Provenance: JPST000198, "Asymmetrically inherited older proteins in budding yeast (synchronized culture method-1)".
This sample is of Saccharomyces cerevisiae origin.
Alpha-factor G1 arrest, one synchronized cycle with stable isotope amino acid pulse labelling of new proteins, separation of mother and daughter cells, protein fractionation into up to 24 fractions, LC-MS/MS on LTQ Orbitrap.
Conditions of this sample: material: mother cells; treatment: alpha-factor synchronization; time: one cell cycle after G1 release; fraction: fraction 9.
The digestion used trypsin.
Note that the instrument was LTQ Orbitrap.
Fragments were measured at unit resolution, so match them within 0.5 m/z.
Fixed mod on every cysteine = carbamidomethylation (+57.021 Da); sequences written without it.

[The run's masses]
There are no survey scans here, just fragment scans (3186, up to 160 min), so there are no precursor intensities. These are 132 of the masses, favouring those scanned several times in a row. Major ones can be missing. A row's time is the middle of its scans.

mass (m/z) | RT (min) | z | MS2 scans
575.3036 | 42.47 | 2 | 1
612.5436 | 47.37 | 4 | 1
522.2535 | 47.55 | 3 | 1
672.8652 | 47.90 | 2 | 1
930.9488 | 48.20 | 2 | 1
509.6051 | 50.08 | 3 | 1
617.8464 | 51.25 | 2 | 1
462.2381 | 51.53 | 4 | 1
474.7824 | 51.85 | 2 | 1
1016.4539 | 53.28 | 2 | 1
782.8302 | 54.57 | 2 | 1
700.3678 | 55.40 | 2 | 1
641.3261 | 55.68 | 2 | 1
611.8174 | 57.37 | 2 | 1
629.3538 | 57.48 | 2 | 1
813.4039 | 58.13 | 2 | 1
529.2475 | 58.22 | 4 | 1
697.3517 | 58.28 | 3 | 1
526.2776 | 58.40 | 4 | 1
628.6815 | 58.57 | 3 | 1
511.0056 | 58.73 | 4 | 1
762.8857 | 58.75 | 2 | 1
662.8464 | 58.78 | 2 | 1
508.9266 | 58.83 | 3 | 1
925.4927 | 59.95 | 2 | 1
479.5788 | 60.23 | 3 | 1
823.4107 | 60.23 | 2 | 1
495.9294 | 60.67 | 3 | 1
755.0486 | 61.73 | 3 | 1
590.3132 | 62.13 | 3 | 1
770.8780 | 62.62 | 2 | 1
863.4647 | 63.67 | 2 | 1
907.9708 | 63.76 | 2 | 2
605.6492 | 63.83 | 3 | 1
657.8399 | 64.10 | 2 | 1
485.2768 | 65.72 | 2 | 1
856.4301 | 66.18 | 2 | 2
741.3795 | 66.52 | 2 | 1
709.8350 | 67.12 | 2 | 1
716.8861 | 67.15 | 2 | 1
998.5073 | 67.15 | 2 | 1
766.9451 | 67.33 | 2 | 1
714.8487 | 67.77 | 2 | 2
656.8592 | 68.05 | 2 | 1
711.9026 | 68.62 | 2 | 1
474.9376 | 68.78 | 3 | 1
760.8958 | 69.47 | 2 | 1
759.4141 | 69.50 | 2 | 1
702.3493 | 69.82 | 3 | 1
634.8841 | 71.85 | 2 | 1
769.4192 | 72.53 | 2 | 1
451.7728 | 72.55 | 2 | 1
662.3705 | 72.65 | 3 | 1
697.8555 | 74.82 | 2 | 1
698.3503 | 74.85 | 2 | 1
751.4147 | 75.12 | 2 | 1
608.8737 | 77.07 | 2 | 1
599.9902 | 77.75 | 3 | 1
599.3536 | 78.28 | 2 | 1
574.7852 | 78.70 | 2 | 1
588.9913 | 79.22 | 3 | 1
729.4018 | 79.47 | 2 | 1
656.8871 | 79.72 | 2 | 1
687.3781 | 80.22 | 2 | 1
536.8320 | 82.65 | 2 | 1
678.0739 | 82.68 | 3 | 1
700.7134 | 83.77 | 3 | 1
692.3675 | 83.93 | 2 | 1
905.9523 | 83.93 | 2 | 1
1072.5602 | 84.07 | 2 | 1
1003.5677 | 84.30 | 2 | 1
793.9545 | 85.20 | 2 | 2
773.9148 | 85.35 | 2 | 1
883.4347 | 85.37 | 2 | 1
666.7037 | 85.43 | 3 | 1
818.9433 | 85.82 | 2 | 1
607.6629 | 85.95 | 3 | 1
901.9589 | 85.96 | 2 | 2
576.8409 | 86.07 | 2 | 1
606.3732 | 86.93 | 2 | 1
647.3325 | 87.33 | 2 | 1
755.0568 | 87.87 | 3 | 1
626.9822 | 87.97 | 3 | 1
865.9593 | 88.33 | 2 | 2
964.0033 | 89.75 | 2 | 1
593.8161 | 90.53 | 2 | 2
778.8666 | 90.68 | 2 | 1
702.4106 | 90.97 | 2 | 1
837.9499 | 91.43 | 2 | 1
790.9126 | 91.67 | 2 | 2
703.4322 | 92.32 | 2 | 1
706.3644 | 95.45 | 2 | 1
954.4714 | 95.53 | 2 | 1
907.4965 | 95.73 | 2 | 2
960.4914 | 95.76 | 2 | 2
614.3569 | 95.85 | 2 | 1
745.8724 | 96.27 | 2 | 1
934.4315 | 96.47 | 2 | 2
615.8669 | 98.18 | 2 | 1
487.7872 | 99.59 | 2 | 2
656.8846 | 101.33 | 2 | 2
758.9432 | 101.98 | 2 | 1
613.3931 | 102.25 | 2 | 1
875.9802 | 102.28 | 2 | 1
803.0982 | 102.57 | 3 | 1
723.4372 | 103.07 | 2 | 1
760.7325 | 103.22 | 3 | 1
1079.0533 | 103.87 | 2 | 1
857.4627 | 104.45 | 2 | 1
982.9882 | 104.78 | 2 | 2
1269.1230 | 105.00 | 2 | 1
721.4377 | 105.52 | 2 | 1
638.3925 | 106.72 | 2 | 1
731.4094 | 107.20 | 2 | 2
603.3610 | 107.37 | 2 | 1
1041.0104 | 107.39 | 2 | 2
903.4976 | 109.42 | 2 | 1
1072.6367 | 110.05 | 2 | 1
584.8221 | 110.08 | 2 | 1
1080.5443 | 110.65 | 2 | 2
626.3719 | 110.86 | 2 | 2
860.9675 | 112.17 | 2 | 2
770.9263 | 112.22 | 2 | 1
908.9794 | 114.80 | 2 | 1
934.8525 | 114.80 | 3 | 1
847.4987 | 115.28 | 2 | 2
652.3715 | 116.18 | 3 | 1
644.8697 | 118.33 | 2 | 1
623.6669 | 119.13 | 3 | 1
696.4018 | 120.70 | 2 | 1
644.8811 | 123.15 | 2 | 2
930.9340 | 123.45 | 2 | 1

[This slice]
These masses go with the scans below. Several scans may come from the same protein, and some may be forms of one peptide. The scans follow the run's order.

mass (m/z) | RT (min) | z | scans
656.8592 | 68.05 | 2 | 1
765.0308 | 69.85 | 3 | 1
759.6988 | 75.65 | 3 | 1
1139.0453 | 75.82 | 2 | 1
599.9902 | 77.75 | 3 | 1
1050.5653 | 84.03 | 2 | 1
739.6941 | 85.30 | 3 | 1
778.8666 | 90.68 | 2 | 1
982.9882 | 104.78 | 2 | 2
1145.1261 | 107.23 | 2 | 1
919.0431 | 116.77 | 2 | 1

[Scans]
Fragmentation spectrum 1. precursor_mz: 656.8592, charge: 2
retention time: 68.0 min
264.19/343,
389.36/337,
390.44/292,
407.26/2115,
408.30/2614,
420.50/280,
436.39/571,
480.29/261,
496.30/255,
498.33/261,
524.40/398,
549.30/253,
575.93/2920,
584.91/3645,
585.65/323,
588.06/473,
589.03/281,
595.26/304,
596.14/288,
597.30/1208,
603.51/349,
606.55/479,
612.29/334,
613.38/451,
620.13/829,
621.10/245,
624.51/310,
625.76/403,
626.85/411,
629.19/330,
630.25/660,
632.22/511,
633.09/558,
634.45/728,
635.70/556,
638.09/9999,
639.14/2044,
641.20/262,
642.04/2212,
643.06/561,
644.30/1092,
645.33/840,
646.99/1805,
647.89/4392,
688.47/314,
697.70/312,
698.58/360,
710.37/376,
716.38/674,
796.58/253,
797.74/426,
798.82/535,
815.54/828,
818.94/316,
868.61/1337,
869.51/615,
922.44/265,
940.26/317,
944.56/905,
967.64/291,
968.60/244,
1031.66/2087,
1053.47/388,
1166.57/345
Possible sequences:
1) SGHSEVITELLK, probability 0.99
From: Phosphate system positive regulatory protein PHO81 (PHO81, P17442)
Interpreted peaks: {"264.19": "b3-H2O", "408.30": "y7++", "480.29": "b5-H2O", "498.33": "b5", "575.93": "y10-H2O++", "584.91": "y10++", "597.30": "b6", "603.51": "y5", "613.38": "y11++", "647.89": "p-H2O++", "710.37": "b7", "716.38": "y6", "815.54": "y7", "922.44": "b9-H2O", "944.56": "y8", "1031.66": "y9", "1053.47": "b10", "1166.57": "b11"}

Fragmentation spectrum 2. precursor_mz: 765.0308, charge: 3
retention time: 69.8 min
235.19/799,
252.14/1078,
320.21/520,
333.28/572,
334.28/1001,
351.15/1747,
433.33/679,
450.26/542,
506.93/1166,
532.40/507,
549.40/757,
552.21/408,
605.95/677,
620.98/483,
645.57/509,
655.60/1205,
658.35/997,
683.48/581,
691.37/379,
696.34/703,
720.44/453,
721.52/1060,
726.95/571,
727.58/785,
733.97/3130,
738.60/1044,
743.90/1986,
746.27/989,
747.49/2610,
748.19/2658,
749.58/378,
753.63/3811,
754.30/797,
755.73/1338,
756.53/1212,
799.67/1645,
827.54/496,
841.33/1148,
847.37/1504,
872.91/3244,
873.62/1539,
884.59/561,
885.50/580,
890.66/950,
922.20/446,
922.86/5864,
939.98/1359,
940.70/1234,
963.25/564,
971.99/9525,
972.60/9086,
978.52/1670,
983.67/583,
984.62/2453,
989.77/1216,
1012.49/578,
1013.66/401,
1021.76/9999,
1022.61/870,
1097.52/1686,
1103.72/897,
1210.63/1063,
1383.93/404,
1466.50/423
Possible sequences:
1) NHVVVFMPEIDKETMGGSM[+15.9949]R, probability 0.85
2) NHVVVFMPEIDKETM[+15.9949]GGSMR, probability 0.15
The site of the modification is ambiguous.
From: CTP synthase 1 (URA7, P28274)
Interpreted peaks, taking the likeliest candidate: {"235.19": "b2-NH3", "252.14": "b2", "333.28": "b3-H2O", "334.28": "b3-NH3", "351.15": "b3", "433.33": "b4-NH3", "450.26": "b4", "506.93": "y9++", "532.40": "b5-NH3", "549.40": "b5", "620.98": "y11++", "658.35": "b18+++", "696.34": "b6", "733.97": "y13++", "799.67": "y14++", "827.54": "b7", "872.91": "y15++", "884.59": "y8", "922.86": "y16++", "971.99": "y17++", "1012.49": "y9", "1013.66": "y9 M+1", "1021.76": "y18++", "1466.50": "y13"}

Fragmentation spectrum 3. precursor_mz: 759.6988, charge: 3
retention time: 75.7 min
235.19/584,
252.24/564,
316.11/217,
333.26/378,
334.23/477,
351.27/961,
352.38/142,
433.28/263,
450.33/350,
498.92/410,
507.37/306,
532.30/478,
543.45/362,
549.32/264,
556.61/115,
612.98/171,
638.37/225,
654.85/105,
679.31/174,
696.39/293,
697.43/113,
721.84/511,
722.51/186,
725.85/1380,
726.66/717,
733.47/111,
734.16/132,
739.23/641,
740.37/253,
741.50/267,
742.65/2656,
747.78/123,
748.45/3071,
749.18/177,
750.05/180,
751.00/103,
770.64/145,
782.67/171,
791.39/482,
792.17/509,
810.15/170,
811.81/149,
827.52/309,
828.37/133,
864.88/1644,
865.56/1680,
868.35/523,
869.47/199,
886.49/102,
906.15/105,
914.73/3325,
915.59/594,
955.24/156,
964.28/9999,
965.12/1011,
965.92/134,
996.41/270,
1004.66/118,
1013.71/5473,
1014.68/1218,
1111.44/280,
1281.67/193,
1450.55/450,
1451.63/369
Compared with scan 2, this peptide measures about 16.00 Da lighter. Recurring here: scan 2's b2, b3, b5, b6 and b7. Moved by the same mass, divided by the ion's charge: that scan's y8 to 868.35, y9 to 996.41, y9++ to 498.92, y13 to 1450.55, y13++ to 725.85.
Possible sequences:
1) NHVVVFMPEIDKETMGGSMR, probability 0.99
From: CTP synthase 1 (URA7, P28274)
Interpreted peaks: {"235.19": "b2-NH3", "252.24": "b2", "333.26": "b3-H2O", "334.23": "b3-NH3", "351.27": "b3", "352.38": "b3 M+1", "498.92": "y9++", "507.37": "y5", "532.30": "b5-NH3", "549.32": "b5", "638.37": "y6", "696.39": "b6", "697.43": "b6 M+1", "721.84": "y19+++", "725.85": "y13++", "739.23": "y7", "740.37": "y7 M+1", "791.39": "y14++", "827.52": "b7", "828.37": "b7 M+1", "864.88": "y15++", "868.35": "y8", "869.47": "y8 M+1", "914.73": "b16++ or y16++", "964.28": "y17++", "996.41": "y9", "1013.71": "y18++", "1111.44": "y10", "1281.67": "b11", "1450.55": "y13", "1451.63": "y13 M+1"}

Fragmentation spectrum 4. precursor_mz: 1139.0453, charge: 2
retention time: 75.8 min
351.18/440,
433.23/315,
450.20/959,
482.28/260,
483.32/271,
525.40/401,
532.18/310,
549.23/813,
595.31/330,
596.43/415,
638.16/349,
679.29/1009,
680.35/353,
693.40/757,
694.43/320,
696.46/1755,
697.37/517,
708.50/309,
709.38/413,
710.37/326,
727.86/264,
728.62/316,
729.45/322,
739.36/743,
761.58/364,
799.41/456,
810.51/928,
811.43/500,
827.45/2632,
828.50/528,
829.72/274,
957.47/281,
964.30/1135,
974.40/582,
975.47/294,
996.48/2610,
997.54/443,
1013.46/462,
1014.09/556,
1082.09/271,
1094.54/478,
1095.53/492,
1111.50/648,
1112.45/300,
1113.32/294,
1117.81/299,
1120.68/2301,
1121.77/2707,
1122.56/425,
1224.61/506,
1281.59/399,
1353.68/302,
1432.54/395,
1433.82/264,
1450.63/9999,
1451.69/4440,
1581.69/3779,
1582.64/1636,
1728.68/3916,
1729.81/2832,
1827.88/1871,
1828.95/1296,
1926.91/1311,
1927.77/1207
The same neutral mass as scan 3, at another charge and at about the same time. Shared peaks include scan 3's b11, y6, y7, y9, y10, y13, y17++ and y18++.
Possible sequences:
1) NHVVVFMPEIDKETMGGSMR, probability 0.99
From: CTP synthase 1 (URA7, P28274)
Interpreted peaks: {"351.18": "b3", "450.20": "y4 or b4", "532.18": "b5-NH3", "549.23": "b5", "638.16": "y6", "679.29": "b6-NH3", "680.35": "b6-NH3 M+1", "696.46": "b6", "697.37": "b6 M+1", "739.36": "y7", "799.41": "a7", "810.51": "b7-NH3", "811.43": "b7-NH3 M+1", "827.45": "b7", "828.50": "b7 M+1", "964.30": "y17++", "996.48": "y9", "997.54": "y9 M+1", "1013.46": "y18++", "1082.09": "y19++", "1094.54": "y10-NH3", "1111.50": "y10", "1112.45": "y10 M+1", "1224.61": "y11", "1281.59": "b11", "1353.68": "y12", "1450.63": "y13", "1451.69": "y13 M+1", "1581.69": "y14", "1582.64": "y14 M+1", "1728.68": "y15", "1729.81": "y15 M+1", "1827.88": "y16 or b16", "1926.91": "y17", "1927.77": "y17 M+1"}

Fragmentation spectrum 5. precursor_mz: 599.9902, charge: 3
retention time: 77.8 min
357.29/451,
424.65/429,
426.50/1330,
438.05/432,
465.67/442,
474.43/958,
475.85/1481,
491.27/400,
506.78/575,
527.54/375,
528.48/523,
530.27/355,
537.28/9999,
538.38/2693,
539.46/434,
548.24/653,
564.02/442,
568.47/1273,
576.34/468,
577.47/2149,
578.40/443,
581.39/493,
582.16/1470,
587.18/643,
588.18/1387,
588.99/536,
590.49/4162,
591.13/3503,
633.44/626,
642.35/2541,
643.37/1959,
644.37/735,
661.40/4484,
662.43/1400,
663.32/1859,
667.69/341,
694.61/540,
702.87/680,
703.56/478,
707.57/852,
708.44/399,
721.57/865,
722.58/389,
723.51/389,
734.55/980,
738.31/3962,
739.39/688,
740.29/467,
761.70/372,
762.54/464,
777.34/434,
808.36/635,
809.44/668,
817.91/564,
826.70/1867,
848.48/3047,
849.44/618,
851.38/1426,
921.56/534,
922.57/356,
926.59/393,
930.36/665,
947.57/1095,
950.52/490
Possible sequences:
1) DLKPGNLLVNADCQLK, probability 0.99
From: Mitogen-activated protein kinase SLT2/MPK1 (SLT2, Q00772)
Interpreted peaks: {"357.29": "b3", "426.50": "b8++", "474.43": "y8++", "475.85": "b9++", "548.24": "y4", "568.47": "b11++", "663.32": "y5", "721.57": "y13++", "734.55": "y6", "738.31": "b7", "739.39": "b7 M+1", "826.70": "b15++", "848.48": "y7", "849.44": "y7 M+1", "851.38": "b8", "947.57": "y8", "950.52": "b9"}

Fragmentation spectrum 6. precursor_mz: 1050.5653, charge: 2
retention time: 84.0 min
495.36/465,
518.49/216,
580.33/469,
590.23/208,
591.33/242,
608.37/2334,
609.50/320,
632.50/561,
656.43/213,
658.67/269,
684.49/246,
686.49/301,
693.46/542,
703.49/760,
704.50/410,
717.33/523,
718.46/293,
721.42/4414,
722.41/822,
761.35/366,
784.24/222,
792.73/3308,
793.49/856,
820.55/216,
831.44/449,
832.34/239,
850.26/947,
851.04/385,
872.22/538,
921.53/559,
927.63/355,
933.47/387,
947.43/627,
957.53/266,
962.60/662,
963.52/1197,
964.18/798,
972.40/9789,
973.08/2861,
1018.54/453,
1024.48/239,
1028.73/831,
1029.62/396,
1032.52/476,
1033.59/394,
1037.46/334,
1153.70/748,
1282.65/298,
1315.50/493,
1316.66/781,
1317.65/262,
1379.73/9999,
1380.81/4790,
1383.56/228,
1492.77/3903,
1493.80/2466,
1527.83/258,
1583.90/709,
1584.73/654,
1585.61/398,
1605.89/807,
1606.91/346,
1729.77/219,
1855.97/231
Possible sequences:
1) TQQHILPEVPPVENFPVR, probability 0.99
From: Transcription initiation factor TFIID subunit 14 (TAF14, P35189)
Interpreted peaks: {"495.36": "b4", "580.33": "a5", "590.23": "b5-H2O", "591.33": "b5-NH3", "608.37": "b5", "609.50": "b5 M+1", "632.50": "y5", "693.46": "a6", "703.49": "b6-H2O", "721.42": "b6", "722.41": "b6 M+1", "761.35": "y6", "947.43": "b8", "957.53": "y8", "963.52": "b17++", "1018.54": "a9", "1037.46": "y9-NH3", "1153.70": "y10", "1282.65": "y11", "1379.73": "y12", "1380.81": "y12 M+1", "1492.77": "y13", "1493.80": "y13 M+1", "1605.89": "y14", "1606.91": "y14 M+1", "1729.77": "b15"}

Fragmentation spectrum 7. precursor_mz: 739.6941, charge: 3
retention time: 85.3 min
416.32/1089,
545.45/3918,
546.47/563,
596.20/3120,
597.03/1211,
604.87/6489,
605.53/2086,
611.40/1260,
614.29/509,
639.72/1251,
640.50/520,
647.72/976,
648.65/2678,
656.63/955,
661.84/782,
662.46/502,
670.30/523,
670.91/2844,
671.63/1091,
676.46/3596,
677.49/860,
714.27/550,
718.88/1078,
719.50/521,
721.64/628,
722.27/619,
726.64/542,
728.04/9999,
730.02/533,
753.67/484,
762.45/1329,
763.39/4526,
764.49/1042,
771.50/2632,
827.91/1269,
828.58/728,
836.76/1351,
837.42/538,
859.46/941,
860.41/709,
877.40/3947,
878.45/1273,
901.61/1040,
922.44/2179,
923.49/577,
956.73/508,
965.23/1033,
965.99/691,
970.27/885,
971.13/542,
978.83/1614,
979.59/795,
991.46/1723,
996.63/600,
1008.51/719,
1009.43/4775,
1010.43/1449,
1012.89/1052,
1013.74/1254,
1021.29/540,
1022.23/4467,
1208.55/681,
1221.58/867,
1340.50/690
Possible sequences: no confident match

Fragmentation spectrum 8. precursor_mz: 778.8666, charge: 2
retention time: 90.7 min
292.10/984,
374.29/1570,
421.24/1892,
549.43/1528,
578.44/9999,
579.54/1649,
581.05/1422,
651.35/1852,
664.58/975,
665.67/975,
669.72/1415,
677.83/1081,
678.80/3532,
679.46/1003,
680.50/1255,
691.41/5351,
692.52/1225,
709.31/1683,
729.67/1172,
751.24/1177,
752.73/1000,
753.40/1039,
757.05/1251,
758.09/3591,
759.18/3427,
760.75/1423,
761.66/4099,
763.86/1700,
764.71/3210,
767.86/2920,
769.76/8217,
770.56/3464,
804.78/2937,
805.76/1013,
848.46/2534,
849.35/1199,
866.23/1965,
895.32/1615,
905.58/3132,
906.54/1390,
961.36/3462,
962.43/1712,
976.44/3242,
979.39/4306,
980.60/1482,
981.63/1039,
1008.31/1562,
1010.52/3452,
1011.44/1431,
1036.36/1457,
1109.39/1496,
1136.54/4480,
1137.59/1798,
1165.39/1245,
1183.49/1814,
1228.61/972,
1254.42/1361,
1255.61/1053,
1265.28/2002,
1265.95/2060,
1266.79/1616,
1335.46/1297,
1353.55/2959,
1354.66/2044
Possible sequences:
1) CMECATLIGFAVGK, probability 0.99
From: Importin subunit beta-3 (PSE1, P32337)
Interpreted peaks: {"292.10": "b2", "374.29": "y4", "421.24": "b3", "578.44": "y6", "579.54": "y6 M+1", "581.05": "b4", "691.41": "y7", "692.52": "y7 M+1", "753.40": "b6", "769.76": "p-H2O++", "866.23": "b7", "905.58": "y9", "906.54": "y9 M+1", "961.36": "b8-H2O", "962.43": "b8-H2O M+1", "976.44": "y10", "979.39": "b8", "1036.36": "b9", "1136.54": "y11", "1137.59": "y11 M+1", "1165.39": "b10-H2O", "1183.49": "b10", "1254.42": "b11", "1255.61": "b11 M+1", "1335.46": "b12-H2O", "1353.55": "b12", "1354.66": "b12 M+1"}

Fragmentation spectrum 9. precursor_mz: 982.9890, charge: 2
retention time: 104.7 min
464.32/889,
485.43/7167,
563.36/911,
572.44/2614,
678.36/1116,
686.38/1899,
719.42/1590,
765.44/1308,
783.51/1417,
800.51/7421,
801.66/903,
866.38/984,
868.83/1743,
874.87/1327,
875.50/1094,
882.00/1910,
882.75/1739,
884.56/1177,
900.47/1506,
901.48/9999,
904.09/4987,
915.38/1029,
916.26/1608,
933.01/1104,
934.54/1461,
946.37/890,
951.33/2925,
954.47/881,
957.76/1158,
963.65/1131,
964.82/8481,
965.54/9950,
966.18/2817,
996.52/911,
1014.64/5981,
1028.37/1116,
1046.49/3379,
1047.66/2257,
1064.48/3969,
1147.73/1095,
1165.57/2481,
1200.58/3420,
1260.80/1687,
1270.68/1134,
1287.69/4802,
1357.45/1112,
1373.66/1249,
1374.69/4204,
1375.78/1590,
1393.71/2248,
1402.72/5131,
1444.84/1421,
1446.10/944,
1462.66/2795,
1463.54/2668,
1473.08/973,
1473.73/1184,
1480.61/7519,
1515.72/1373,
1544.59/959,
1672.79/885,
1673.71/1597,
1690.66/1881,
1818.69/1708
Possible sequences:
1) STNFIDSWLTNNSPIQK, probability 0.99
From: GTPase-activating protein GYP7 (GYP7, P48365)
Interpreted peaks: {"485.43": "y4", "563.36": "b5", "572.44": "y5", "678.36": "b6", "686.38": "y6", "765.44": "b7", "783.51": "y7-NH3", "800.51": "y7", "801.66": "y7 M+1", "884.56": "y8-NH3", "901.48": "y8", "934.54": "b8-NH3", "951.33": "b8", "996.52": "y9-H2O", "1014.64": "y9", "1046.49": "b9-H2O", "1047.66": "b9-H2O M+1", "1064.48": "b9", "1165.57": "b10", "1200.58": "y10", "1270.68": "y11-NH3", "1287.69": "y11", "1393.71": "b12", "1402.72": "y12", "1462.66": "b13-H2O", "1463.54": "b13-H2O M+1", "1480.61": "b13", "1515.72": "y13", "1672.79": "b15-H2O", "1673.71": "b15-NH3", "1690.66": "b15", "1818.69": "b16"}

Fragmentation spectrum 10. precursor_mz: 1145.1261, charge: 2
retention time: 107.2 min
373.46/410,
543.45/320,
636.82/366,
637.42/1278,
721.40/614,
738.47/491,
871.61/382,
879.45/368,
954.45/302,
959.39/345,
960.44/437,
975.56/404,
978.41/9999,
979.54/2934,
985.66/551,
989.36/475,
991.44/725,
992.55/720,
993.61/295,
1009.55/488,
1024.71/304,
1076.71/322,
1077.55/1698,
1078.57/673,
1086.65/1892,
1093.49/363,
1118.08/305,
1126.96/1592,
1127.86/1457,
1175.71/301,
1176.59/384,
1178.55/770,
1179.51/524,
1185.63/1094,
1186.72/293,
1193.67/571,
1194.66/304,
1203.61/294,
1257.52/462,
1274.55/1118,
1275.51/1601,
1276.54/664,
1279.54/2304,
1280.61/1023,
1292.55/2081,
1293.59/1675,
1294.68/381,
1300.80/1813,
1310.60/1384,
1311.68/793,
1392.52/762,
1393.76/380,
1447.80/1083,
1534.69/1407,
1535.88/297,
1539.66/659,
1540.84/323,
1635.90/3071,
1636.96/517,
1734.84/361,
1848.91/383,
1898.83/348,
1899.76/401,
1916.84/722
Possible sequences:
1) QLAQNVTSFDVTNSQLAVLLK, probability 0.99
From: Nucleoporin NUP159 (NUP159, P40477)
Interpreted peaks: {"373.46": "y3", "543.45": "y5", "637.42": "b6-NH3", "738.47": "b7-NH3", "871.61": "y8", "985.66": "y9", "1024.71": "y19++", "1086.65": "y10", "1185.63": "y11", "1186.72": "y11 M+1", "1203.61": "b11", "1300.80": "y12", "1447.80": "y13", "1534.69": "y14", "1535.88": "y14 M+1", "1635.90": "y15", "1636.96": "y15 M+1", "1734.84": "y16", "1848.91": "y17", "1898.83": "b18-H2O", "1899.76": "b18-H2O M+1", "1916.84": "b18"}

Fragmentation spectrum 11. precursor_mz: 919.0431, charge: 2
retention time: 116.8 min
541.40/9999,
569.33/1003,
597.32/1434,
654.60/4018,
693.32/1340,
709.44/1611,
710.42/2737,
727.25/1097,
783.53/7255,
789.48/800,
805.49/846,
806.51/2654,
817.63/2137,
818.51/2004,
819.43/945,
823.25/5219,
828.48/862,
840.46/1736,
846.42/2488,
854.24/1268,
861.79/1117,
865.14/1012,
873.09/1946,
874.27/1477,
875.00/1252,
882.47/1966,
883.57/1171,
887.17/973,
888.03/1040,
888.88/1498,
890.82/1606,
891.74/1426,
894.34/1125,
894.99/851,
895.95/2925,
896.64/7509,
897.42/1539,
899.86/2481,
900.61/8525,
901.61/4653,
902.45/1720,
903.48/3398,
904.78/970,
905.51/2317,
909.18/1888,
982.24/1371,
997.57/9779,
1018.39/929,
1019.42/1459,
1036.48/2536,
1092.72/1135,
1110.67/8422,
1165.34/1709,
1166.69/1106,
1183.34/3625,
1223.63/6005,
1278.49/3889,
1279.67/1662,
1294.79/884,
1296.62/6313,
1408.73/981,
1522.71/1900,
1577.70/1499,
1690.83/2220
Possible sequences:
1) NSINNALLTLEIPALIK, probability 0.99
From: Homoaconitase, mitochondrial (LYS4, P49367)
Interpreted peaks: {"541.40": "y5", "597.32": "b6-NH3", "654.60": "y6", "709.44": "b7-H2O", "710.42": "b7-NH3", "727.25": "b7", "783.53": "y7", "840.46": "b8", "896.64": "y8", "997.57": "y9", "1036.48": "b10-H2O", "1092.72": "y10-H2O", "1110.67": "y10", "1166.69": "b11-NH3", "1183.34": "b11", "1223.63": "y11", "1294.79": "y12", "1296.62": "b12", "1408.73": "y13", "1522.71": "y14", "1577.70": "b15", "1690.83": "b16"}

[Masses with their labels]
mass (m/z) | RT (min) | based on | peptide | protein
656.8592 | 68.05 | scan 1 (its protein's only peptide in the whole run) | SGHSEVITELLK | PHO81 (rests on one peptide)
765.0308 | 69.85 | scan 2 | NHVVVFMPEIDKETMGGSM[+15.9949]R (site uncertain) | URA7
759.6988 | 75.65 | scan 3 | NHVVVFMPEIDKETMGGSMR | URA7
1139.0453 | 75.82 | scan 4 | NHVVVFMPEIDKETMGGSMR | URA7
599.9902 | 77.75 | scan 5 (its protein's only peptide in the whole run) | DLKPGNLLVNADCQLK | SLT2 (rests on one peptide)
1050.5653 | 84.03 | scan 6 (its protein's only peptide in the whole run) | TQQHILPEVPPVENFPVR | TAF14 (rests on one peptide)
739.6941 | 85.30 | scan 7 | no label | -
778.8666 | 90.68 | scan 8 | CMECATLIGFAVGK | PSE1
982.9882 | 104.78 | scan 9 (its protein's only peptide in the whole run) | STNFIDSWLTNNSPIQK | GYP7 (rests on one peptide)
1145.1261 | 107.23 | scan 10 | QLAQNVTSFDVTNSQLAVLLK | NUP159
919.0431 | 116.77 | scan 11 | NSINNALLTLEIPALIK | LYS4